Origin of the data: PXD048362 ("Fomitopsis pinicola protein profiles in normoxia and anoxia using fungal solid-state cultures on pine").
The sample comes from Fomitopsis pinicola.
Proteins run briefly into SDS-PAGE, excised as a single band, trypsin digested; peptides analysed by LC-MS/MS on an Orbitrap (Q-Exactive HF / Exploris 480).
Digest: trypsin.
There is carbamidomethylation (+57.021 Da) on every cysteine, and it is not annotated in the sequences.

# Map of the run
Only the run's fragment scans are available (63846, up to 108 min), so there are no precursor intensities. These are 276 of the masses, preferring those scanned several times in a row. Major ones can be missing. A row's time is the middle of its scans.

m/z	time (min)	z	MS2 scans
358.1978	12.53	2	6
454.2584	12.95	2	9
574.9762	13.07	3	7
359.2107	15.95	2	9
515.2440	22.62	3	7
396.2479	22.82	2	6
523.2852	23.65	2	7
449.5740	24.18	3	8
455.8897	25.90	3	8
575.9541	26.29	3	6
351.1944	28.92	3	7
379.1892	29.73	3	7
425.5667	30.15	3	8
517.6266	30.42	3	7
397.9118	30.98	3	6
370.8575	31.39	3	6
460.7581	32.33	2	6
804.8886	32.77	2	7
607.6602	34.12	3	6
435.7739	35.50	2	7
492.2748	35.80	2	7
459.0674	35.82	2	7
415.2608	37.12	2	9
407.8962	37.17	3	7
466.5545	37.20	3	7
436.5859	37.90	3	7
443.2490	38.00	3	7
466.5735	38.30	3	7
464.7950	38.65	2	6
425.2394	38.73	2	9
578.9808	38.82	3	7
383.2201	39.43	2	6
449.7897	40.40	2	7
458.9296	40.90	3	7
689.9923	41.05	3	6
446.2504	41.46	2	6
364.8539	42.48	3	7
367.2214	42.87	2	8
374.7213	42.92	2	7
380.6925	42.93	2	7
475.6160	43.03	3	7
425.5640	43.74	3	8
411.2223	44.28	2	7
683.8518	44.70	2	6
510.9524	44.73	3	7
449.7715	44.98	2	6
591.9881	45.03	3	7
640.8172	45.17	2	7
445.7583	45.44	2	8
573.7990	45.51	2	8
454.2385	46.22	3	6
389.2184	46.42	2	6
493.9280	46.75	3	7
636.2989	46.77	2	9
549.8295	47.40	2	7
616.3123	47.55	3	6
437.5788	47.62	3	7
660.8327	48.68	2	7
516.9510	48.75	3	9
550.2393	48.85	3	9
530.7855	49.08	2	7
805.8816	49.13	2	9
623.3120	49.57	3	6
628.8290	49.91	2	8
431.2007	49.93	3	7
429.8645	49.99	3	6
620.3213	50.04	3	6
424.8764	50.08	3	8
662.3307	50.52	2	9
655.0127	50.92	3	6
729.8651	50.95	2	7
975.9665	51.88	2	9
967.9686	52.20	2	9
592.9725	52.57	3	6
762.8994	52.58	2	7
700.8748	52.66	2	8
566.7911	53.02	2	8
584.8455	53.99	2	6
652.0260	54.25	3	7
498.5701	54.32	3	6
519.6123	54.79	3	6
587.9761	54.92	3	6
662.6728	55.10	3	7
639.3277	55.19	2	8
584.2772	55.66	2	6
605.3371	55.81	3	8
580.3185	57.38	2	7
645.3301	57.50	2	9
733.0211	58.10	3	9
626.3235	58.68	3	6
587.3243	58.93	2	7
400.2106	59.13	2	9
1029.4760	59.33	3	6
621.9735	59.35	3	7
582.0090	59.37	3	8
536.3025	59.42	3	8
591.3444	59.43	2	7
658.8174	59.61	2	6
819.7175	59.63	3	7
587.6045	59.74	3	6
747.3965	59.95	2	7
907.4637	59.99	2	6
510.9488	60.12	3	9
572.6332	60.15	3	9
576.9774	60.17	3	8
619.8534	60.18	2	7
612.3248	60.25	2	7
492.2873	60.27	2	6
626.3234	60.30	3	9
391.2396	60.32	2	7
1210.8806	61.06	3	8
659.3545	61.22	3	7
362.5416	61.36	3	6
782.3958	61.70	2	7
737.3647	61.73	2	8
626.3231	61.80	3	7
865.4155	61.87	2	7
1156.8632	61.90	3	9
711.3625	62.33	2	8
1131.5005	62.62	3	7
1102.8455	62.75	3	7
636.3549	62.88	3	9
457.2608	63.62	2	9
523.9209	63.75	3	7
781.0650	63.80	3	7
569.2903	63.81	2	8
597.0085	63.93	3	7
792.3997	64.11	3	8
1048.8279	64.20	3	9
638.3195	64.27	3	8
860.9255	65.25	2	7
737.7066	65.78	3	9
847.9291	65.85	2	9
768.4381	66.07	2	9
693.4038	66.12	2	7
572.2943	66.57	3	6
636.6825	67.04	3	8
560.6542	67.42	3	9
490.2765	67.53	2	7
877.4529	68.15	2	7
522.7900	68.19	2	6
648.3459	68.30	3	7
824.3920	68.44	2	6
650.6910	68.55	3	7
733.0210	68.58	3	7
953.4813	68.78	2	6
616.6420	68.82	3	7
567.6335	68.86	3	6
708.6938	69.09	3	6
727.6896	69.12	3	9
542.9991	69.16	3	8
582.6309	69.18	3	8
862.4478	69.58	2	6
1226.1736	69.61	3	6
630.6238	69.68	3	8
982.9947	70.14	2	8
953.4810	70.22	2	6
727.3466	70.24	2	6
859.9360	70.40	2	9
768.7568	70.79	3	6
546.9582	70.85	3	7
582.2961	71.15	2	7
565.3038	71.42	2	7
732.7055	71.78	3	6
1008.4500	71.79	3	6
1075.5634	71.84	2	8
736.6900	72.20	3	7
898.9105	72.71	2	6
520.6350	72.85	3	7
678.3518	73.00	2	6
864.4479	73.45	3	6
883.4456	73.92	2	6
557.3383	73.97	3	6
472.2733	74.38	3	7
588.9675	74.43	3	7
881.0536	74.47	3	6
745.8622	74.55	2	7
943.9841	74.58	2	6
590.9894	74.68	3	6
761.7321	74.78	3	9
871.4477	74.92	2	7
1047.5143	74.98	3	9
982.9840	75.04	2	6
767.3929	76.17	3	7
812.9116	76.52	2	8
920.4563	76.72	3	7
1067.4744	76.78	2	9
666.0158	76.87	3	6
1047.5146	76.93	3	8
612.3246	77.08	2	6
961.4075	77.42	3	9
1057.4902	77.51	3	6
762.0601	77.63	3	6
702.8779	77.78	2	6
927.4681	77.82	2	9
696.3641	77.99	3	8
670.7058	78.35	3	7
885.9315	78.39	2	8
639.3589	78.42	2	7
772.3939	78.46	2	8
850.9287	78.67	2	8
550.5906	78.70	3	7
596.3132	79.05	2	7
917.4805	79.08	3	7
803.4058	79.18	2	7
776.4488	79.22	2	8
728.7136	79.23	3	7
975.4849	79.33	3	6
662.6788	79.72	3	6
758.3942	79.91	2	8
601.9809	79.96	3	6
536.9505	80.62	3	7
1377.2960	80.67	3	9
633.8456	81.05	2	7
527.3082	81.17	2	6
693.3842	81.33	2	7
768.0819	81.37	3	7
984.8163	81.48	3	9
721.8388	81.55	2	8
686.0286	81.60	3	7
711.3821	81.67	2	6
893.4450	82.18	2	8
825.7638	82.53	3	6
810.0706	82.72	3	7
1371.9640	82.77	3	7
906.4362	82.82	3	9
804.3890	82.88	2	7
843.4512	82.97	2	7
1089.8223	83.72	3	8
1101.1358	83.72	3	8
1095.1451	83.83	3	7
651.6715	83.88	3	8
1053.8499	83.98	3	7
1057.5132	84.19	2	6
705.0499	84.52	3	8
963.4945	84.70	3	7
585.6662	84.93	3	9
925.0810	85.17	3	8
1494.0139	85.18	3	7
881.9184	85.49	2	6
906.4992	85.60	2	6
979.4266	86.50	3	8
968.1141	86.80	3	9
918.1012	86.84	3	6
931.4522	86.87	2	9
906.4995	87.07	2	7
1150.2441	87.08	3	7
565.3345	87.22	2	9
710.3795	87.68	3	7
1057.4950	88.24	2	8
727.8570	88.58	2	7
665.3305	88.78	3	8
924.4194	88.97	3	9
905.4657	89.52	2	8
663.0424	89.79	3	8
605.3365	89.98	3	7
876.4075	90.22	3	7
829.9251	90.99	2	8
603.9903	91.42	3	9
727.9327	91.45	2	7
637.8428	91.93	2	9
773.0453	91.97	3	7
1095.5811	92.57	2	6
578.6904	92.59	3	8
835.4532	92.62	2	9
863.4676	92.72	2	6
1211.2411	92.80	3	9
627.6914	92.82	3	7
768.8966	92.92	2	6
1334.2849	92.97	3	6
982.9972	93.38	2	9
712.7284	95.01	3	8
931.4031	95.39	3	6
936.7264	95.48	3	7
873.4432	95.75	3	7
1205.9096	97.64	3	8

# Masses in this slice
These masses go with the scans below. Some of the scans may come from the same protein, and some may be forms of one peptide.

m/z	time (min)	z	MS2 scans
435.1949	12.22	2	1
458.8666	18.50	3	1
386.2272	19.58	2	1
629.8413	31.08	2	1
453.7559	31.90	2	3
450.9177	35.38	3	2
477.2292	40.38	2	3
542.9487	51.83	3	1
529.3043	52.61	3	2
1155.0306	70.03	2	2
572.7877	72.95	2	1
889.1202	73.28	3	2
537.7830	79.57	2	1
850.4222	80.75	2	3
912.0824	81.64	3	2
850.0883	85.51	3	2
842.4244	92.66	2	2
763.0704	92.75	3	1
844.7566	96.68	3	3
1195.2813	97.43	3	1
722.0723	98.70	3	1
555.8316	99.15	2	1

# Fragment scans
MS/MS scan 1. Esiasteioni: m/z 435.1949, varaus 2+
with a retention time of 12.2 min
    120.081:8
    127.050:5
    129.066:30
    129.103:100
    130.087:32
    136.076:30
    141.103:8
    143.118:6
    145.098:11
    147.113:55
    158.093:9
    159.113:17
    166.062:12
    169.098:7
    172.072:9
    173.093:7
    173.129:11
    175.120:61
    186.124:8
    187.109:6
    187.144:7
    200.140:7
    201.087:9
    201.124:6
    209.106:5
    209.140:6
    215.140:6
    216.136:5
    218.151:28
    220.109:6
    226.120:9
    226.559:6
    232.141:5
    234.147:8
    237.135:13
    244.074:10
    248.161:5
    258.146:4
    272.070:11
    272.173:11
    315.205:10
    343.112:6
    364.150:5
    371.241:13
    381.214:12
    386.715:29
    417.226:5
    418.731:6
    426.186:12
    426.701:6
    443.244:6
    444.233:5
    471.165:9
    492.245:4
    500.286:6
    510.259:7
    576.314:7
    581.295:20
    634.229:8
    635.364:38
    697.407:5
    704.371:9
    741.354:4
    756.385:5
Interpretation: QCAEYAK
Match probability: 0.99
Protein: tripeptidyl-peptidase II (FOMPIDRAFT_128300, S8DTV9, Fomitopsis schrenkii)
Fragment assignments:
    120.081:8 (?)
    127.050:5 (?)
    129.066:30 (?)
    129.103:100 (y1-H2O)
    130.087:32 (y1-NH3)
    136.076:30 (immonium Y)
    141.103:8 (?)
    143.118:6 (?)
    145.098:11 (?)
    147.113:55 (y1)
    158.093:9 (?)
    159.113:17 (?)
    166.062:12 (?)
    169.098:7 (?)
    172.072:9 (?)
    173.093:7 (?)
    173.129:11 (?)
    175.120:61 (?)
    186.124:8 (?)
    187.109:6 (?)
    187.144:7 (?)
    200.140:7 (y2-H2O)
    201.087:9 (?)
    201.124:6 (y2-NH3)
    209.106:5 (?)
    209.140:6 (?)
    215.140:6 (?)
    216.136:5 (?)
    218.151:28 (y2)
    220.109:6 (?)
    226.120:9 (?)
    226.559:6 (?)
    232.141:5 (?)
    234.147:8 (?)
    237.135:13 (?)
    244.074:10 (?)
    248.161:5 (?)
    258.146:4 (?)
    272.070:11 (b2-NH3)
    272.173:11 (?)
    315.205:10 (?)
    343.112:6 (b3-NH3)
    364.150:5 (AEY internal)
    371.241:13 (?)
    381.214:12 (y3)
    386.715:29 (?)
    417.226:5 (?)
    418.731:6 (?)
    426.186:12 (p-H2O++)
    426.701:6 (?)
    443.244:6 (?)
    444.233:5 (?)
    471.165:9 (b4-H2O)
    492.245:4 (y4-H2O)
    500.286:6 (?)
    510.259:7 (y4)
    576.314:7 (?)
    581.295:20 (y5)
    634.229:8 (b5-H2O)
    635.364:38 (?)
    697.407:5 (?)
    704.371:9 (?)
    741.354:4 (?)
    756.385:5 (?)

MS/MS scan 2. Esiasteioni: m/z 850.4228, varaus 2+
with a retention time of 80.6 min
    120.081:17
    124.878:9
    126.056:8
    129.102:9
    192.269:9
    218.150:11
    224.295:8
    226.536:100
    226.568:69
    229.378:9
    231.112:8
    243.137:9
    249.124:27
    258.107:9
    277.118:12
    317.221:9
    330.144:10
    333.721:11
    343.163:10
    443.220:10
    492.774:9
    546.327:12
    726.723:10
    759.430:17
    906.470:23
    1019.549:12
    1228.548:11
Interpretation: EFAADFLM(ox)GGVSAAVAK
Match probability: 0.90
Protein: ADP/ATP translocase (FOMPIDRAFT_1022048, S8EI11, Fomitopsis schrenkii)
Fragment assignments:
    120.081:17 (immonium F)
    124.878:9 (?)
    126.056:8 (?)
    129.102:9 (y1-H2O)
    192.269:9 (?)
    218.150:11 (y2)
    224.295:8 (?)
    226.536:100 (?)
    226.568:69 (?)
    229.378:9 (?)
    231.112:8 (?)
    243.137:9 (?)
    249.124:27 (a2)
    258.107:9 (AAD internal)
    277.118:12 (b2)
    317.221:9 (y3)
    330.144:10 (b3-H2O)
    333.721:11 (?)
    343.163:10 (?)
    443.220:10 (?)
    492.774:9 (?)
    546.327:12 (y6)
    726.723:10 (?)
    759.430:17 (y9)
    906.470:23 (y10)
    1019.549:12 (y11)
    1228.548:11 (?)

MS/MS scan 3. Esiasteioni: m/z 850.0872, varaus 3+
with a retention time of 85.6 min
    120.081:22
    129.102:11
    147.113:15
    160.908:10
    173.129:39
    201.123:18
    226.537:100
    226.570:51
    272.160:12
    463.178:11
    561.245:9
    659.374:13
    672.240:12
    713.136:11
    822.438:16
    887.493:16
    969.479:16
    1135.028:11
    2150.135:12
Interpretation: TVASGFDTIIDSGTTLM(ox)YGPTSAVK
Match probability: 0.90
Protein: Peptidase A1 domain-containing protein (FOMPIDRAFT_1022155, S8FS77, Fomitopsis schrenkii)
Fragment assignments:
    120.081:22 (immonium F)
    129.102:11 (y1-H2O)
    147.113:15 (y1)
    160.908:10 (?)
    173.129:39 (a2)
    201.123:18 (b2)
    226.537:100 (?)
    226.570:51 (?)
    272.160:12 (b3)
    463.178:11 (?)
    561.245:9 (?)
    659.374:13 (y7)
    672.240:12 (?)
    713.136:11 (?)
    822.438:16 (y8)
    887.493:16 (?)
    969.479:16 (y9)
    1135.028:11 (?)
    2150.135:12 (?)

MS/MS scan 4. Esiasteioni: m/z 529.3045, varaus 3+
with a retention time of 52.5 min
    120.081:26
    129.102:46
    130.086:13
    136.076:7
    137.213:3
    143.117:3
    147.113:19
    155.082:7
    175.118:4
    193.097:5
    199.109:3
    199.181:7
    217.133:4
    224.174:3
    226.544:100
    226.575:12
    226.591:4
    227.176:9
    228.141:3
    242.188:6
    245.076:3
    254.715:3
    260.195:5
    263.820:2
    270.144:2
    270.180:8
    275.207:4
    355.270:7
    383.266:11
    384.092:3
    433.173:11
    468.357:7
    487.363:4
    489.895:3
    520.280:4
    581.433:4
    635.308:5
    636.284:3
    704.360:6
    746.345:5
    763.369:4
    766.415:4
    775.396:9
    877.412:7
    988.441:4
Interpretation: IKLLIQNQDEMIK
Match probability: 0.99
Protein: ADP/ATP translocase (FOMPIDRAFT_1022048, S8EI11, Fomitopsis schrenkii)
Fragment assignments:
    120.081:26 (?)
    129.102:46 (y1-H2O)
    130.086:13 (y1-NH3)
    136.076:7 (?)
    137.213:3 (?)
    143.117:3 (?)
    147.113:19 (y1)
    155.082:7 (?)
    175.118:4 (?)
    193.097:5 (?)
    199.109:3 (?)
    199.181:7 (?)
    217.133:4 (?)
    224.174:3 (b2-H2O)
    226.544:100 (?)
    226.575:12 (?)
    226.591:4 (?)
    227.176:9 (?)
    228.141:3 (?)
    242.188:6 (b2)
    245.076:3 (?)
    254.715:3 (?)
    260.195:5 (y2)
    263.820:2 (?)
    270.144:2 (?)
    270.180:8 (?)
    275.207:4 (?)
    355.270:7 (b3)
    383.266:11 (?)
    384.092:3 (?)
    433.173:11 (?)
    468.357:7 (b4)
    487.363:4 (?)
    489.895:3 (?)
    520.280:4 (y4)
    581.433:4 (b5)
    635.308:5 (y5)
    636.284:3 (?)
    704.360:6 (?)
    746.345:5 (y6-NH3)
    763.369:4 (y6)
    766.415:4 (?)
    775.396:9 (?)
    877.412:7 (y7)
    988.441:4 (y8-NH3)

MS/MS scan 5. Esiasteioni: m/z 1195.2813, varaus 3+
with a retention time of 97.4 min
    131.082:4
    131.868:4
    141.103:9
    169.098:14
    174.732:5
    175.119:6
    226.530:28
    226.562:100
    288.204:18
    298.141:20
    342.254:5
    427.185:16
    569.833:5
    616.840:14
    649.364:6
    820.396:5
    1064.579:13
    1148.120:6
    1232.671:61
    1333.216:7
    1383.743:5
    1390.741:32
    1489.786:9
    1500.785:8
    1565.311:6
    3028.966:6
Interpretation: SAPAEESFTSLAVHPDGTLLAVGTPASTVQVFDIR
Match probability: 0.60
Protein: Pre-mRNA-processing factor 19 (FOMPIDRAFT_1157582, S8EJI4, Fomitopsis schrenkii), if the peptide is right
Fragment assignments:
    131.082:4 (a2)
    131.868:4 (?)
    141.103:9 (AP-CO internal)
    169.098:14 (AP internal)
    174.732:5 (?)
    175.119:6 (y1)
    226.530:28 (?)
    226.562:100 (?)
    288.204:18 (y2)
    298.141:20 (PAE internal)
    342.254:5 (?)
    427.185:16 (PAEE internal)
    569.833:5 (?)
    616.840:14 (y11++)
    649.364:6 (y5)
    820.396:5 (b16++)
    1064.579:13 (y9)
    1148.120:6 (?)
    1232.671:61 (y11)
    1333.216:7 (?)
    1383.743:5 (?)
    1390.741:32 (y13)
    1489.786:9 (?)
    1500.785:8 (?)
    1565.311:6 (?)
    3028.966:6 (?)

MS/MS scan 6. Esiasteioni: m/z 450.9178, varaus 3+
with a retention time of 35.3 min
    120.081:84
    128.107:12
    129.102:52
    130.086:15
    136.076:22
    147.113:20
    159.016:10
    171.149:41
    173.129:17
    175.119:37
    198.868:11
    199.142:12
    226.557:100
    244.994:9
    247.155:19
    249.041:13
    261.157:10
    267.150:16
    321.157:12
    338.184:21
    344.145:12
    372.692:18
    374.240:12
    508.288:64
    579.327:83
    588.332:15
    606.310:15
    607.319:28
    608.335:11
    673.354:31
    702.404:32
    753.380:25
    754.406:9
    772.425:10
Interpretation: KTLASDGVAGLYR
Match probability: 0.90
Protein: ADP/ATP translocase (FOMPIDRAFT_1022048, S8EI11, Fomitopsis schrenkii)
Fragment assignments:
    120.081:84 (?)
    128.107:12 (?)
    129.102:52 (?)
    130.086:15 (?)
    136.076:22 (immonium Y)
    147.113:20 (?)
    159.016:10 (?)
    171.149:41 (?)
    173.129:17 (?)
    175.119:37 (y1)
    198.868:11 (?)
    199.142:12 (?)
    226.557:100 (?)
    244.994:9 (?)
    247.155:19 (?)
    249.041:13 (?)
    261.157:10 (?)
    267.150:16 (?)
    321.157:12 (y2-NH3)
    338.184:21 (y2)
    344.145:12 (?)
    372.692:18 (?)
    374.240:12 (?)
    508.288:64 (y4)
    579.327:83 (y5)
    588.332:15 (?)
    606.310:15 (?)
    607.319:28 (?)
    608.335:11 (?)
    673.354:31 (b7)
    702.404:32 (?)
    753.380:25 (?)
    754.406:9 (b8-H2O)
    772.425:10 (b8)

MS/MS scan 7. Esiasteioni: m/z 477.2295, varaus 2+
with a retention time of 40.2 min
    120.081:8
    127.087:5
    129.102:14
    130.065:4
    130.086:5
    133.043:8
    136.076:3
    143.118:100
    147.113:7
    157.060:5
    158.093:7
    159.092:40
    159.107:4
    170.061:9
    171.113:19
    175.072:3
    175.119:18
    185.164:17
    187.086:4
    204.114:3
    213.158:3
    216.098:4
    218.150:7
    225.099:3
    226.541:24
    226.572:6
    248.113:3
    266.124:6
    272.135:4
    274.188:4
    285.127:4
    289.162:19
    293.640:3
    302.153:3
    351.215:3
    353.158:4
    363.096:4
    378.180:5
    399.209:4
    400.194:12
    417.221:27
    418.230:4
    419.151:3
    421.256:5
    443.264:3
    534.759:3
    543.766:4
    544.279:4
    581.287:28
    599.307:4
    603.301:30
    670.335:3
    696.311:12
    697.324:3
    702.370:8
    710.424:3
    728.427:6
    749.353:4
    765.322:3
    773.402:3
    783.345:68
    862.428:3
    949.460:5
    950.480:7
Interpretation: GISDCFVR
Match probability: 0.99
Protein: ADP/ATP translocase (FOMPIDRAFT_1022048, S8EI11, Fomitopsis schrenkii)
Fragment assignments:
    120.081:8 (immonium F)
    127.087:5 (?)
    129.102:14 (?)
    130.065:4 (?)
    130.086:5 (?)
    133.043:8 (immonium C(cam))
    136.076:3 (?)
    143.118:100 (a2)
    147.113:7 (?)
    157.060:5 (?)
    158.093:7 (y1-NH3)
    159.092:40 (?)
    159.107:4 (?)
    170.061:9 (?)
    171.113:19 (b2)
    175.072:3 (?)
    175.119:18 (y1)
    185.164:17 (?)
    187.086:4 (?)
    204.114:3 (?)
    213.158:3 (?)
    216.098:4 (?)
    218.150:7 (?)
    225.099:3 (?)
    226.541:24 (?)
    226.572:6 (?)
    248.113:3 (?)
    266.124:6 (?)
    272.135:4 (?)
    274.188:4 (y2)
    285.127:4 (?)
    289.162:19 (?)
    293.640:3 (?)
    302.153:3 (?)
    351.215:3 (?)
    353.158:4 (?)
    363.096:4 (SDC internal)
    378.180:5 (?)
    399.209:4 (?)
    400.194:12 (?)
    417.221:27 (?)
    418.230:4 (?)
    419.151:3 (?)
    421.256:5 (y3)
    443.264:3 (?)
    534.759:3 (?)
    543.766:4 (?)
    544.279:4 (?)
    581.287:28 (y4)
    599.307:4 (?)
    603.301:30 (?)
    670.335:3 (?)
    696.311:12 (y5)
    697.324:3 (?)
    702.370:8 (?)
    710.424:3 (?)
    728.427:6 (?)
    749.353:4 (?)
    765.322:3 (?)
    773.402:3 (?)
    783.345:68 (y6)
    862.428:3 (?)
    949.460:5 (?)
    950.480:7 (?)
Probably co-isolated: TNKVTLAVWQGGR (3+), giving 216.098 (b2); 289.162 (y3); 417.221 (y4); 443.264 (b4); 603.301 (y5); 702.370 (y6); 728.427 (b7); 773.402 (y7)

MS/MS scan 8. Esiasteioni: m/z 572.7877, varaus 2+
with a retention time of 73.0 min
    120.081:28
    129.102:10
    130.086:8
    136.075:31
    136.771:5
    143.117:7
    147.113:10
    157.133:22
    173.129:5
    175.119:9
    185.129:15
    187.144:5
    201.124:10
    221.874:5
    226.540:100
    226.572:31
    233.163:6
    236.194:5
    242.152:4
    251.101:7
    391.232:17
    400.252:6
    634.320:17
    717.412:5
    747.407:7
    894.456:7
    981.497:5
Interpretation: YSFIGADPFK
Match probability: 0.99
Protein: anthranilate synthase (FOMPIDRAFT_148307, S8FXJ1, Fomitopsis schrenkii)
Fragment assignments:
    120.081:28 (immonium F)
    129.102:10 (y1-H2O)
    130.086:8 (y1-NH3)
    136.075:31 (immonium Y)
    136.771:5 (?)
    143.117:7 (?)
    147.113:10 (y1)
    157.133:22 (?)
    173.129:5 (?)
    175.119:9 (?)
    185.129:15 (?)
    187.144:5 (?)
    201.124:10 (?)
    221.874:5 (?)
    226.540:100 (?)
    226.572:31 (?)
    233.163:6 (?)
    236.194:5 (?)
    242.152:4 (?)
    251.101:7 (b2)
    391.232:17 (y3)
    400.252:6 (?)
    634.320:17 (y6)
    717.412:5 (?)
    747.407:7 (y7)
    894.456:7 (y8)
    981.497:5 (y9)

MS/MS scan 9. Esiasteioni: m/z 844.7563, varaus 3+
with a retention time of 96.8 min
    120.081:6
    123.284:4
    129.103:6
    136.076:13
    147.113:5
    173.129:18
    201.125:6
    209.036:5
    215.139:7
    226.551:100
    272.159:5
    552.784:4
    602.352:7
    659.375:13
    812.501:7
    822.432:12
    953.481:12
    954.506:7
Compared with scan 3, this peptide measures about 15.99 Da lighter. Recurring here: that scan's b2, b3, y1, y7 and y8. Moved by the same mass: that scan's y9 to 953.481.
Interpretation: TVASGFDTIIDSGTTLMYGPTSAVK
Match probability: 0.90
Protein: Peptidase A1 domain-containing protein (FOMPIDRAFT_1022155, S8FS77, Fomitopsis schrenkii)
Fragment assignments:
    120.081:6 (immonium F)
    123.284:4 (?)
    129.103:6 (y1-H2O)
    136.076:13 (immonium Y)
    147.113:5 (y1)
    173.129:18 (a2)
    201.125:6 (b2)
    209.036:5 (?)
    215.139:7 (TI internal)
    226.551:100 (?)
    272.159:5 (b3)
    552.784:4 (?)
    602.352:7 (y6)
    659.375:13 (y7)
    812.501:7 (?)
    822.432:12 (y8)
    953.481:12 (y9)
    954.506:7 (?)

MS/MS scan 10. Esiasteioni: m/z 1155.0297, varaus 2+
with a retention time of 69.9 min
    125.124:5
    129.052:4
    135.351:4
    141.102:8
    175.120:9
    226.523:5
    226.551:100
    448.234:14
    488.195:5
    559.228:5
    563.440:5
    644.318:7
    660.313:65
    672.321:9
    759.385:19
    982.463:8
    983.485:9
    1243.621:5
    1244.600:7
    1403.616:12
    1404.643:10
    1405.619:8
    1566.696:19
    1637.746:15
Interpretation: APSTSDLAYCNEQIVPDCLR
Match probability: 0.90
Protein: tripeptidyl-peptidase II (FOMPIDRAFT_128300, S8DTV9, Fomitopsis schrenkii)
Fragment assignments:
    125.124:5 (?)
    129.052:4 (?)
    135.351:4 (?)
    141.102:8 (a2)
    175.120:9 (y1)
    226.523:5 (?)
    226.551:100 (?)
    448.234:14 (y3)
    488.195:5 (?)
    559.228:5 (b6)
    563.440:5 (?)
    644.318:7 (?)
    660.313:65 (y5)
    672.321:9 (b7)
    759.385:19 (y6)
    982.463:8 (?)
    983.485:9 (y8-NH3)
    1243.621:5 (y10)
    1244.600:7 (?)
    1403.616:12 (?)
    1404.643:10 (?)
    1405.619:8 (?)
    1566.696:19 (y12)
    1637.746:15 (y13)

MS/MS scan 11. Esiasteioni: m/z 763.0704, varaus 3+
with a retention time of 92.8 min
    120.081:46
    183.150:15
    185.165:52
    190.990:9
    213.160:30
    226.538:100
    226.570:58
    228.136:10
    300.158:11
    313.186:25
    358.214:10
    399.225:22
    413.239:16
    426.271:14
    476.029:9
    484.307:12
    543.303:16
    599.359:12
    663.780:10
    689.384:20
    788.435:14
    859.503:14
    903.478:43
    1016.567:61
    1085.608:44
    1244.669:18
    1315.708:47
Interpretation: VVNLVEGENFTPEFLQINPK
Match probability: 0.90
Protein: GST N-terminal domain-containing protein (FOMPIDRAFT_1021944, S8ELS7, Fomitopsis schrenkii)
Fragment assignments:
    120.081:46 (immonium F)
    183.150:15 (?)
    185.165:52 (?)
    190.990:9 (?)
    213.160:30 (?)
    226.538:100 (?)
    226.570:58 (?)
    228.136:10 (?)
    300.158:11 (?)
    313.186:25 (b3)
    358.214:10 (y3)
    399.225:22 (LVEG internal)
    413.239:16 (?)
    426.271:14 (b4)
    476.029:9 (?)
    484.307:12 (?)
    543.303:16 (y9++)
    599.359:12 (y5)
    663.780:10 (?)
    689.384:20 (?)
    788.435:14 (?)
    859.503:14 (y7)
    903.478:43 (?)
    1016.567:61 (?)
    1085.608:44 (y9)
    1244.669:18 (?)
    1315.708:47 (y11-H2O)

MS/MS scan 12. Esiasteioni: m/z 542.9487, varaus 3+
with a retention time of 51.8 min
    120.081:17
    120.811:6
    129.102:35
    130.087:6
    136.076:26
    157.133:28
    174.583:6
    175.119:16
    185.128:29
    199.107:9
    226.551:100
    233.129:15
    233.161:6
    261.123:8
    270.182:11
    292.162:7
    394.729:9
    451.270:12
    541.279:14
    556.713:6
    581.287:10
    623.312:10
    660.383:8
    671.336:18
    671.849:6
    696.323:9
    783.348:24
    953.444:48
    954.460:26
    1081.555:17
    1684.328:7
Compared with scan 7, this peptide measures about 673.38 Da heavier. Recurring here: scan 7's y1, y4, y5 and y6.
Interpretation: LATPYKGISDCFVR
Match probability: 0.99
Protein: ADP/ATP translocase (FOMPIDRAFT_1022048, S8EI11, Fomitopsis schrenkii)
Fragment assignments:
    120.081:17 (immonium F)
    120.811:6 (?)
    129.102:35 (?)
    130.087:6 (?)
    136.076:26 (immonium Y)
    157.133:28 (a2)
    174.583:6 (?)
    175.119:16 (y1)
    185.128:29 (b2)
    199.107:9 (TP internal)
    226.551:100 (?)
    233.129:15 (PY-CO internal)
    233.161:6 (?)
    261.123:8 (PY internal)
    270.182:11 (?)
    292.162:7 (?)
    394.729:9 (?)
    451.270:12 (?)
    541.279:14 (y9++)
    556.713:6 (?)
    581.287:10 (y4)
    623.312:10 (?)
    660.383:8 (?)
    671.336:18 (y11++)
    671.849:6 (?)
    696.323:9 (y5)
    783.348:24 (y6)
    953.444:48 (y8)
    954.460:26 (?)
    1081.555:17 (y9)
    1684.328:7 (?)

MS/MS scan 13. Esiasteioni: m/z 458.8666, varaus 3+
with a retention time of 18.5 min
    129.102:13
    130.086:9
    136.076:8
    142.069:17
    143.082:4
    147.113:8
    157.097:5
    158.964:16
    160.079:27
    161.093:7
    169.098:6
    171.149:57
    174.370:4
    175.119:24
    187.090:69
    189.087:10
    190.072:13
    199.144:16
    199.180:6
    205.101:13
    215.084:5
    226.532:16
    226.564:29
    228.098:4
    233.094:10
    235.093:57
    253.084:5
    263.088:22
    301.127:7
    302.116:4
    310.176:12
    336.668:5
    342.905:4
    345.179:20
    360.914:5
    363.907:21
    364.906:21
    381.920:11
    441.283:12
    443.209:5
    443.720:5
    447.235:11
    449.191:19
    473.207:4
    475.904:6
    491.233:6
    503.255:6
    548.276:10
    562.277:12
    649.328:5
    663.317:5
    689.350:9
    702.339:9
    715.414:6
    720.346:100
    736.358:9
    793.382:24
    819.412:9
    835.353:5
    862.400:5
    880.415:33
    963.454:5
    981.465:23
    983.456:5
Interpretation: MMMTSGSTTHYK
Match probability: 0.99
Protein: ADP/ATP translocase (FOMPIDRAFT_1022048, S8EI11, Fomitopsis schrenkii)
Fragment assignments:
    129.102:13 (y1-H2O)
    130.086:9 (y1-NH3)
    136.076:8 (immonium Y)
    142.069:17 (?)
    143.082:4 (?)
    147.113:8 (y1)
    157.097:5 (?)
    158.964:16 (?)
    160.079:27 (?)
    161.093:7 (?)
    169.098:6 (?)
    171.149:57 (?)
    174.370:4 (?)
    175.119:24 (?)
    187.090:69 (?)
    189.087:10 (?)
    190.072:13 (?)
    199.144:16 (?)
    199.180:6 (?)
    205.101:13 (?)
    215.084:5 (?)
    226.532:16 (?)
    226.564:29 (?)
    228.098:4 (?)
    233.094:10 (?)
    235.093:57 (a2)
    253.084:5 (?)
    263.088:22 (b2)
    301.127:7 (?)
    302.116:4 (?)
    310.176:12 (y2)
    336.668:5 (?)
    342.905:4 (?)
    345.179:20 (?)
    360.914:5 (?)
    363.907:21 (?)
    364.906:21 (?)
    381.920:11 (?)
    441.283:12 (?)
    443.209:5 (?)
    443.720:5 (?)
    447.235:11 (y3)
    449.191:19 (?)
    473.207:4 (?)
    475.904:6 (?)
    491.233:6 (y9++)
    503.255:6 (?)
    548.276:10 (y4)
    562.277:12 (?)
    649.328:5 (y5)
    663.317:5 (?)
    689.350:9 (?)
    702.339:9 (?)
    715.414:6 (?)
    720.346:100 (?)
    736.358:9 (y6)
    793.382:24 (y7)
    819.412:9 (?)
    835.353:5 (?)
    862.400:5 (y8-H2O)
    880.415:33 (y8)
    963.454:5 (y9-H2O)
    981.465:23 (y9)
    983.456:5 (?)
Probably co-isolated: VVGTIGCGR (2+), giving 175.119 (y1); 199.144 (b2); 449.191 (y4); 562.277 (y5); 720.346 (y7); 819.412 (y8)

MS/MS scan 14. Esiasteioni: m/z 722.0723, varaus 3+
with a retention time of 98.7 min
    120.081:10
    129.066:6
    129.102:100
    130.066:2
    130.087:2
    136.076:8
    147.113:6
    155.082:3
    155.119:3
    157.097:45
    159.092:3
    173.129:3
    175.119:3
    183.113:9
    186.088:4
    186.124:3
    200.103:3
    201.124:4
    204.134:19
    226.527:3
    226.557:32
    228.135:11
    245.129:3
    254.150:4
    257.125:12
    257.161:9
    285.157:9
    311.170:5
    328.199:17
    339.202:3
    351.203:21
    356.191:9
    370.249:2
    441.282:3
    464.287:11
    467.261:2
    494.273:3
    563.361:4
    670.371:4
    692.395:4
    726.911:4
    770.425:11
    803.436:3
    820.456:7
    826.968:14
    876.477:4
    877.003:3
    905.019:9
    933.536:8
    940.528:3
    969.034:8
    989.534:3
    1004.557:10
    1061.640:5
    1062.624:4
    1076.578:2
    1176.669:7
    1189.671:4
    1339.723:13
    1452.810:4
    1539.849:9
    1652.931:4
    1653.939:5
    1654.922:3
Interpretation: GVAGAGVLSLYDKLQEVLFGK
Match probability: 0.99
Protein: ADP/ATP translocase (FOMPIDRAFT_1022048, S8EI11, Fomitopsis schrenkii)
Fragment assignments:
    120.081:10 (immonium F)
    129.066:6 (AG internal)
    129.102:100 (a2)
    130.066:2 (?)
    130.087:2 (y1-NH3)
    136.076:8 (immonium Y)
    147.113:6 (y1)
    155.082:3 (?)
    155.119:3 (?)
    157.097:45 (b2)
    159.092:3 (?)
    173.129:3 (LS-CO internal)
    175.119:3 (?)
    183.113:9 (LS-H2O internal)
    186.088:4 (GAG internal)
    186.124:3 (y2-H2O)
    200.103:3 (AGA internal)
    201.124:4 (LS internal)
    204.134:19 (y2)
    226.527:3 (?)
    226.557:32 (?)
    228.135:11 (b3)
    245.129:3 (?)
    254.150:4 (?)
    257.125:12 (AGAG internal)
    257.161:9 (a4)
    285.157:9 (b4)
    311.170:5 (?)
    328.199:17 (a5)
    339.202:3 (?)
    351.203:21 (y3)
    356.191:9 (b5)
    370.249:2 (?)
    441.282:3 (?)
    464.287:11 (y4)
    467.261:2 (?)
    494.273:3 (b7-H2O)
    563.361:4 (y5)
    670.371:4 (y11++)
    692.395:4 (y6)
    726.911:4 (y12++)
    770.425:11 (y13++)
    803.436:3 (y7-NH3)
    820.456:7 (y7)
    826.968:14 (y14++)
    876.477:4 (?)
    877.003:3 (?)
    905.019:9 (y16++)
    933.536:8 (y8)
    940.528:3 (y17++)
    969.034:8 (y18++)
    989.534:3 (?)
    1004.557:10 (y19++)
    1061.640:5 (y9)
    1062.624:4 (?)
    1076.578:2 (?)
    1176.669:7 (y10)
    1189.671:4 (?)
    1339.723:13 (y11)
    1452.810:4 (y12)
    1539.849:9 (y13)
    1652.931:4 (y14)
    1653.939:5 (y14 iso1)
    1654.922:3 (?)

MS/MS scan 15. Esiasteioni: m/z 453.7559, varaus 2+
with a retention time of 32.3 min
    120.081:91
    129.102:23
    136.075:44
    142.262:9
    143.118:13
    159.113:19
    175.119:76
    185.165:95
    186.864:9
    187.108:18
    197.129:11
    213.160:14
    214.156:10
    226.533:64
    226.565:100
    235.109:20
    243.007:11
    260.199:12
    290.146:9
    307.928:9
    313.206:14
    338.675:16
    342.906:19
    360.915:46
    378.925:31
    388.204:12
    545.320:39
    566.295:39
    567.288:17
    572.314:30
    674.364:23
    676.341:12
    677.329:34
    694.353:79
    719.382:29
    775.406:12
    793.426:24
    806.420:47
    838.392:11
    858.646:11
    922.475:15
Interpretation: IVQLYDR
Match probability: 0.98
Protein: Pre-mRNA-processing factor 19 (FOMPIDRAFT_1157582, S8EJI4, Fomitopsis schrenkii)
Fragment assignments:
    120.081:91 (?)
    129.102:23 (?)
    136.075:44 (immonium Y)
    142.262:9 (?)
    143.118:13 (?)
    159.113:19 (?)
    175.119:76 (y1)
    185.165:95 (a2)
    186.864:9 (?)
    187.108:18 (?)
    197.129:11 (?)
    213.160:14 (b2)
    214.156:10 (?)
    226.533:64 (?)
    226.565:100 (?)
    235.109:20 (?)
    243.007:11 (?)
    260.199:12 (?)
    290.146:9 (y2)
    307.928:9 (?)
    313.206:14 (?)
    338.675:16 (y5-H2O++)
    342.906:19 (?)
    360.915:46 (?)
    378.925:31 (?)
    388.204:12 (?)
    545.320:39 (?)
    566.295:39 (y4)
    567.288:17 (?)
    572.314:30 (?)
    674.364:23 (?)
    676.341:12 (y5-H2O)
    677.329:34 (y5-NH3)
    694.353:79 (y5)
    719.382:29 (?)
    775.406:12 (y6-H2O)
    793.426:24 (y6)
    806.420:47 (?)
    838.392:11 (?)
    858.646:11 (?)
    922.475:15 (?)

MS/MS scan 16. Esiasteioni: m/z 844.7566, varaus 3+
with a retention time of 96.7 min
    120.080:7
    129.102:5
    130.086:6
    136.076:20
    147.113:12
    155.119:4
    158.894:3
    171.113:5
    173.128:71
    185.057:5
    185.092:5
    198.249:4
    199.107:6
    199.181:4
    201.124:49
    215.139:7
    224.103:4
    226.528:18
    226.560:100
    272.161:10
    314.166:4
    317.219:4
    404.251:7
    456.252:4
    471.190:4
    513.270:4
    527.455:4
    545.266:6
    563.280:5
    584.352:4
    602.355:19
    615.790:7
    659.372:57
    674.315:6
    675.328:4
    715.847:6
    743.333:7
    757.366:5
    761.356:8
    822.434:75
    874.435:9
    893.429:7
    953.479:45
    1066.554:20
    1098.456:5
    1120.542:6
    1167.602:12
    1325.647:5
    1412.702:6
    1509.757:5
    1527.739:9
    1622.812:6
Same precursor as scan 9 and at about the same time. The peaks in common include scan 9's b2, b3, y1, y6, y7, y8 and y9.
Interpretation: TVASGFDTIIDSGTTLMYGPTSAVK
Match probability: 0.99
Protein: Peptidase A1 domain-containing protein (FOMPIDRAFT_1022155, S8FS77, Fomitopsis schrenkii)
Fragment assignments:
    120.080:7 (immonium F)
    129.102:5 (y1-H2O)
    130.086:6 (y1-NH3)
    136.076:20 (immonium Y)
    147.113:12 (y1)
    155.119:4 (?)
    158.894:3 (?)
    171.113:5 (VA internal)
    173.128:71 (a2)
    185.057:5 (?)
    185.092:5 (?)
    198.249:4 (?)
    199.107:6 (PT internal)
    199.181:4 (?)
    201.124:49 (b2)
    215.139:7 (TI internal)
    224.103:4 (?)
    226.528:18 (?)
    226.560:100 (?)
    272.161:10 (b3)
    314.166:4 (?)
    317.219:4 (y3)
    404.251:7 (y4)
    456.252:4 (?)
    471.190:4 (?)
    513.270:4 (?)
    527.455:4 (?)
    545.266:6 (b6-H2O)
    563.280:5 (b6)
    584.352:4 (?)
    602.355:19 (y6)
    615.790:7 (?)
    659.372:57 (y7)
    674.315:6 (?)
    675.328:4 (?)
    715.847:6 (?)
    743.333:7 (?)
    757.366:5 (?)
    761.356:8 (b8-H2O)
    822.434:75 (y8)
    874.435:9 (b9-H2O)
    893.429:7 (?)
    953.479:45 (y9)
    1066.554:20 (y10)
    1098.456:5 (?)
    1120.542:6 (b11)
    1167.602:12 (y11)
    1325.647:5 (?)
    1412.702:6 (y14)
    1509.757:5 (?)
    1527.739:9 (y15)
    1622.812:6 (y16-H2O)

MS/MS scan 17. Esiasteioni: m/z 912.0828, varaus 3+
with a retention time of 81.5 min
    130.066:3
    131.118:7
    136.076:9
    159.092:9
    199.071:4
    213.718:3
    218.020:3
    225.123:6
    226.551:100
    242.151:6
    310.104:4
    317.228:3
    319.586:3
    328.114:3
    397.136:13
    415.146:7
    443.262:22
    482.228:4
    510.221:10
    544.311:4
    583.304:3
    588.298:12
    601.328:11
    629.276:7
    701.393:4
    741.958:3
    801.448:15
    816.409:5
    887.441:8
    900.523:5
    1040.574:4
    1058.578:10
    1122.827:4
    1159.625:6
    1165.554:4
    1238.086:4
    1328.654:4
Interpretation: (pyro)-QSESLTDQDSGEEWTGTVSIGTPAQK
Match probability: 0.90
Protein: Peptidase A1 domain-containing protein (FOMPIDRAFT_1022155, S8FS77, Fomitopsis schrenkii)
Fragment assignments:
    130.066:3 (?)
    131.118:7 (?)
    136.076:9 (?)
    159.092:9 (immonium W)
    199.071:4 (b2)
    213.718:3 (?)
    218.020:3 (?)
    225.123:6 (?)
    226.551:100 (?)
    242.151:6 (?)
    310.104:4 (b3-H2O)
    317.228:3 (?)
    319.586:3 (?)
    328.114:3 (b3)
    397.136:13 (b4-H2O)
    415.146:7 (b4)
    443.262:22 (y4)
    482.228:4 (?)
    510.221:10 (b5-H2O)
    544.311:4 (y5)
    583.304:3 (?)
    588.298:12 (?)
    601.328:11 (y6)
    629.276:7 (b6)
    701.393:4 (?)
    741.958:3 (?)
    801.448:15 (y8)
    816.409:5 (?)
    887.441:8 (?)
    900.523:5 (y9)
    1040.574:4 (y11-H2O)
    1058.578:10 (y11)
    1122.827:4 (?)
    1159.625:6 (y12)
    1165.554:4 (?)
    1238.086:4 (?)
    1328.654:4 (?)

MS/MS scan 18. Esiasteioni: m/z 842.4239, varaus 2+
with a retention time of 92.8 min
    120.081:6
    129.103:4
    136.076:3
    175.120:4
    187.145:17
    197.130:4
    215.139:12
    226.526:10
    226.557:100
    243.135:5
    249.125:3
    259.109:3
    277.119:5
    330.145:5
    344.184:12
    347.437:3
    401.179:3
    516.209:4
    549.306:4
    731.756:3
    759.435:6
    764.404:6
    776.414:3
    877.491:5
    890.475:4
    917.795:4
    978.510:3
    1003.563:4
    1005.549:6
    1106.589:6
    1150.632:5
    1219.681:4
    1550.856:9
Relative to scan 2, this peptide measures about 16.00 Da lighter. Shared peaks include that scan's b2 and y9. Shifted by that mass: that scan's y10 to 890.475, y11 to 1003.563.
Interpretation: EFAADFLMGGVSAAVAK
Match probability: 0.90
Protein: ADP/ATP translocase (FOMPIDRAFT_1022048, S8EI11, Fomitopsis schrenkii)
Fragment assignments:
    120.081:6 (immonium F)
    129.103:4 (y1-H2O)
    136.076:3 (?)
    175.120:4 (?)
    187.145:17 (?)
    197.130:4 (?)
    215.139:12 (?)
    226.526:10 (?)
    226.557:100 (?)
    243.135:5 (?)
    249.125:3 (a2)
    259.109:3 (b2-H2O)
    277.119:5 (b2)
    330.145:5 (b3-H2O)
    344.184:12 (?)
    347.437:3 (?)
    401.179:3 (b4-H2O)
    516.209:4 (b5-H2O)
    549.306:4 (?)
    731.756:3 (?)
    759.435:6 (y9)
    764.404:6 (?)
    776.414:3 (?)
    877.491:5 (?)
    890.475:4 (y10)
    917.795:4 (?)
    978.510:3 (?)
    1003.563:4 (y11)
    1005.549:6 (?)
    1106.589:6 (?)
    1150.632:5 (y12)
    1219.681:4 (?)
    1550.856:9 (?)
Probably co-isolated: TLELIDTTSPYALTGAIFAQDRK (3+), giving 215.139 (b2); 344.184 (b3); 764.404 (y6); 877.491 (y7); 1005.549 (y9); 1106.589 (y10); 1219.681 (y11)

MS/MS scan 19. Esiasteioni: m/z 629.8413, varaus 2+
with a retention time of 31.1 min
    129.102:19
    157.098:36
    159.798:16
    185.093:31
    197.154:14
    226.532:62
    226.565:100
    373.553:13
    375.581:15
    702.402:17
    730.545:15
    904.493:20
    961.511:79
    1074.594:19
Interpretation: SPLGTTAAQVASR
Match probability: 0.90
Protein: Very-long-chain (3R)-3-hydroxyacyl-CoA dehydratase (FOMPIDRAFT_1021776, S8EH73, Fomitopsis schrenkii)
Fragment assignments:
    129.102:19 (?)
    157.098:36 (a2)
    159.798:16 (?)
    185.093:31 (b2)
    197.154:14 (?)
    226.532:62 (?)
    226.565:100 (?)
    373.553:13 (?)
    375.581:15 (?)
    702.402:17 (y7)
    730.545:15 (?)
    904.493:20 (y9)
    961.511:79 (y10)
    1074.594:19 (y11)

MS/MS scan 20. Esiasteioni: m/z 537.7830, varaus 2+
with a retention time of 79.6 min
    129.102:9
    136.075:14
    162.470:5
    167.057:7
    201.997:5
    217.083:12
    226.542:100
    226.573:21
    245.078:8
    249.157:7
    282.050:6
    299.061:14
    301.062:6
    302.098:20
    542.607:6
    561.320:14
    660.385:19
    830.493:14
Interpretation: DEGLVSLWR
Match probability: 0.99
Protein: ADP/ATP translocase (FOMPIDRAFT_1022048, S8EI11, Fomitopsis schrenkii)
Fragment assignments:
    129.102:9 (?)
    136.075:14 (?)
    162.470:5 (?)
    167.057:7 (?)
    201.997:5 (?)
    217.083:12 (a2)
    226.542:100 (?)
    226.573:21 (?)
    245.078:8 (b2)
    249.157:7 (?)
    282.050:6 (?)
    299.061:14 (?)
    301.062:6 (?)
    302.098:20 (b3)
    542.607:6 (?)
    561.320:14 (y4)
    660.385:19 (y5)
    830.493:14 (y7)

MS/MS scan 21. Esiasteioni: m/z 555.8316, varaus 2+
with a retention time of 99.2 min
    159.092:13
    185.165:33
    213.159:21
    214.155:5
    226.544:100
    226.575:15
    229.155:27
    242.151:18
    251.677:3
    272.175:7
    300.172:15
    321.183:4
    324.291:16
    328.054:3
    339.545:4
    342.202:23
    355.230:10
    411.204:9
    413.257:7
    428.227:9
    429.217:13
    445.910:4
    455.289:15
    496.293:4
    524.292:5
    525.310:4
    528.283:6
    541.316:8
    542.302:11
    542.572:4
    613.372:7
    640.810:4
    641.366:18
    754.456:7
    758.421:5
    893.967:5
Interpretation: LVELWLQLP
Match probability: 0.99
Protein: tripeptidyl-peptidase II (FOMPIDRAFT_128300, S8DTV9, Fomitopsis schrenkii)
Fragment assignments:
    159.092:13 (immonium W)
    185.165:33 (a2)
    213.159:21 (b2)
    214.155:5 (?)
    226.544:100 (?)
    226.575:15 (?)
    229.155:27 (y2)
    242.151:18 (?)
    251.677:3 (?)
    272.175:7 (?)
    300.172:15 (?)
    321.183:4 (?)
    324.291:16 (?)
    328.054:3 (?)
    339.545:4 (?)
    342.202:23 (b3)
    355.230:10 (?)
    411.204:9 (?)
    413.257:7 (LWL internal)
    428.227:9 (WLQ internal)
    429.217:13 (?)
    445.910:4 (?)
    455.289:15 (b4)
    496.293:4 (?)
    524.292:5 (?)
    525.310:4 (?)
    528.283:6 (VELW internal)
    541.316:8 (LWLQ internal)
    542.302:11 (?)
    542.572:4 (?)
    613.372:7 (a5)
    640.810:4 (?)
    641.366:18 (b5)
    754.456:7 (b6)
    758.421:5 (?)
    893.967:5 (?)

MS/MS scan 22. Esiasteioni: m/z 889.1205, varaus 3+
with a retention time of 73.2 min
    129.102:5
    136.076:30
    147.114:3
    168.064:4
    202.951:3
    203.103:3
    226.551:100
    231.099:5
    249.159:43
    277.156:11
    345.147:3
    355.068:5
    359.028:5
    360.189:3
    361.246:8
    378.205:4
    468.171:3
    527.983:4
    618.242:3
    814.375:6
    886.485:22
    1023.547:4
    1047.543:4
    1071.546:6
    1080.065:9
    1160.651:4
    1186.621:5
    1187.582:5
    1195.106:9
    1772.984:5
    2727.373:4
Interpretation: YITENGTDPITGDKLEESDLITIK
Match probability: 0.90
Protein: Pre-mRNA-processing factor 19 (FOMPIDRAFT_1157582, S8EJI4, Fomitopsis schrenkii)
Fragment assignments:
    129.102:5 (y1-H2O)
    136.076:30 (immonium Y)
    147.114:3 (y1)
    168.064:4 (?)
    202.951:3 (?)
    203.103:3 (TE-CO internal)
    226.551:100 (?)
    231.099:5 (TE internal)
    249.159:43 (a2)
    277.156:11 (b2)
    345.147:3 (?)
    355.068:5 (?)
    359.028:5 (?)
    360.189:3 (b3-H2O)
    361.246:8 (y3)
    378.205:4 (b3)
    468.171:3 (?)
    527.983:4 (?)
    618.242:3 (?)
    814.375:6 (?)
    886.485:22 (y16++)
    1023.547:4 (?)
    1047.543:4 (?)
    1071.546:6 (y20-NH3++)
    1080.065:9 (y20++)
    1160.651:4 (y10)
    1186.621:5 (?)
    1187.582:5 (?)
    1195.106:9 (y22++)
    1772.984:5 (?)
    2727.373:4 (?)

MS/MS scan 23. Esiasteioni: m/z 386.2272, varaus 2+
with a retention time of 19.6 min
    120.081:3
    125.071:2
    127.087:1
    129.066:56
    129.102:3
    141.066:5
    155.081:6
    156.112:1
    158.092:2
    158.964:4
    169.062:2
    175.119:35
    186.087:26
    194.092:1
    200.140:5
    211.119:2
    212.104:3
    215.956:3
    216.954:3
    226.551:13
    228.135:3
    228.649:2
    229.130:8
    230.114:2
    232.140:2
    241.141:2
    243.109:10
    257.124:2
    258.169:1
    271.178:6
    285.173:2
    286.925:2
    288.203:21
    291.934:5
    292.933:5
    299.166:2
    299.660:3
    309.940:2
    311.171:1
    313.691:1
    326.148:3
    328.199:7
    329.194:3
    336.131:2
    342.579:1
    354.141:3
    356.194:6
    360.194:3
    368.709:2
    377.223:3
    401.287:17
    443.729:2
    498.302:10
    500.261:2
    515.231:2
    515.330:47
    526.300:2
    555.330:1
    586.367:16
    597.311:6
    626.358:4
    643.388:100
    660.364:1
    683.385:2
Interpretation: GAGANILR
Match probability: 0.45
Also possible: GAGANIIR (0.45)
Protein: ADP/ATP translocase (FOMPIDRAFT_1022048, S8EI11, Fomitopsis schrenkii)
Fragment assignments, assuming the first:
    120.081:3 (?)
    125.071:2 (?)
    127.087:1 (?)
    129.066:56 (b2)
    129.102:3 (?)
    141.066:5 (?)
    155.081:6 (?)
    156.112:1 (?)
    158.092:2 (a3)
    158.964:4 (?)
    169.062:2 (?)
    175.119:35 (y1)
    186.087:26 (b3)
    194.092:1 (?)
    200.140:5 (NI-CO internal)
    211.119:2 (?)
    212.104:3 (?)
    215.956:3 (?)
    216.954:3 (?)
    226.551:13 (?)
    228.135:3 (NI internal)
    228.649:2 (?)
    229.130:8 (a4)
    230.114:2 (?)
    232.140:2 (?)
    241.141:2 (?)
    243.109:10 (GAN internal)
    257.124:2 (b4)
    258.169:1 (y4++)
    271.178:6 (y2-NH3)
    285.173:2 (y5-NH3++)
    286.925:2 (?)
    288.203:21 (y2)
    291.934:5 (?)
    292.933:5 (?)
    299.166:2 (?)
    299.660:3 (?)
    309.940:2 (?)
    311.171:1 (?)
    313.691:1 (?)
    326.148:3 (?)
    328.199:7 (?)
    329.194:3 (?)
    336.131:2 (?)
    342.579:1 (?)
    354.141:3 (b5-NH3)
    356.194:6 (GANI internal)
    360.194:3 (?)
    368.709:2 (?)
    377.223:3 (p-H2O++)
    401.287:17 (y3)
    443.729:2 (?)
    498.302:10 (y4-NH3)
    500.261:2 (?)
    515.231:2 (?)
    515.330:47 (y4)
    526.300:2 (?)
    555.330:1 (?)
    586.367:16 (y5)
    597.311:6 (?)
    626.358:4 (y6-NH3)
    643.388:100 (y6)
    660.364:1 (?)
    683.385:2 (?)

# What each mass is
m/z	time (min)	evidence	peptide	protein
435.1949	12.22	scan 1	QCAEYAK	tripeptidyl-peptidase II (S8DTV9)
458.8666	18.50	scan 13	MMMTSGSTTHYK	ADP/ATP translocase (S8EI11)
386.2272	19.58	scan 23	GAGANILR (I or L uncertain)	ADP/ATP translocase (S8EI11)
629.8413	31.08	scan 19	SPLGTTAAQVASR	Very-long-chain (3R)-3-hydroxyacyl-CoA dehydratase (S8EH73)
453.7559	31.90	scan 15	IVQLYDR	Pre-mRNA-processing factor 19 (S8EJI4)
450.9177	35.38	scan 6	KTLASDGVAGLYR	ADP/ATP translocase (S8EI11)
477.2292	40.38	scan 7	GISDCFVR	ADP/ATP translocase (S8EI11)
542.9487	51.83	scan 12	LATPYKGISDCFVR	ADP/ATP translocase (S8EI11)
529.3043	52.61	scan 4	IKLLIQNQDEMIK	ADP/ATP translocase (S8EI11)
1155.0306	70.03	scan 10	APSTSDLAYCNEQIVPDCLR	tripeptidyl-peptidase II (S8DTV9)
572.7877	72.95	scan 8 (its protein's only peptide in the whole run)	YSFIGADPFK	anthranilate synthase (S8FXJ1) (rests on one peptide)
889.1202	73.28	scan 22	YITENGTDPITGDKLEESDLITIK	Pre-mRNA-processing factor 19 (S8EJI4)
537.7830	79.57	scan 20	DEGLVSLWR	ADP/ATP translocase (S8EI11)
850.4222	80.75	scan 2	EFAADFLM(ox)GGVSAAVAK	ADP/ATP translocase (S8EI11)
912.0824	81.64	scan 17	(pyro)-QSESLTDQDSGEEWTGTVSIGTPAQK	Peptidase A1 domain-containing protein (S8FS77)
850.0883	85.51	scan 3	TVASGFDTIIDSGTTLM(ox)YGPTSAVK	Peptidase A1 domain-containing protein (S8FS77)
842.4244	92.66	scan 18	EFAADFLMGGVSAAVAK	ADP/ATP translocase (S8EI11)
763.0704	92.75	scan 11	VVNLVEGENFTPEFLQINPK	GST N-terminal domain-containing protein (S8ELS7)
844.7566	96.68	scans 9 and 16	TVASGFDTIIDSGTTLMYGPTSAVK	Peptidase A1 domain-containing protein (S8FS77)
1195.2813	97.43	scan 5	SAPAEESFTSLAVHPDGTLLAVGTPASTVQVFDIR (uncertain)	Pre-mRNA-processing factor 19 (S8EJI4), if the peptide is right
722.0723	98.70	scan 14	GVAGAGVLSLYDKLQEVLFGK	ADP/ATP translocase (S8EI11)
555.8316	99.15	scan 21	LVELWLQLP	tripeptidyl-peptidase II (S8DTV9)

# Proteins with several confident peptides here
- Scans 1, 10 and 21: 3 peptides of tripeptidyl-peptidase II (FOMPIDRAFT_128300, S8DTV9, Fomitopsis schrenkii). These scans cover residues 222-241, 410-416 and 637-645 of its 645 residues.
- Scans 2, 4, 6, 7, 12, 13, 14, 18, 20 and 23: 9 peptides of ADP/ATP translocase (FOMPIDRAFT_1022048, S8EI11, Fomitopsis schrenkii). These scans cover residues 12-28, 37-49, 53-66, 70-78, 169-181, 245-256 and 277-305 of its 312 residues.
- Scans 3, 9, 16 and 17: 2 peptides of Peptidase A1 domain-containing protein (FOMPIDRAFT_1022155, S8FS77, Fomitopsis schrenkii). These scans cover residues 100-125 and 298-322 of its 417 residues.
- Scans 15 and 22: 2 peptides of Pre-mRNA-processing factor 19 (FOMPIDRAFT_1157582, S8EJI4, Fomitopsis schrenkii). These scans cover residues 32-55 and 236-242 of its 506 residues. Scan 5 may belong here too.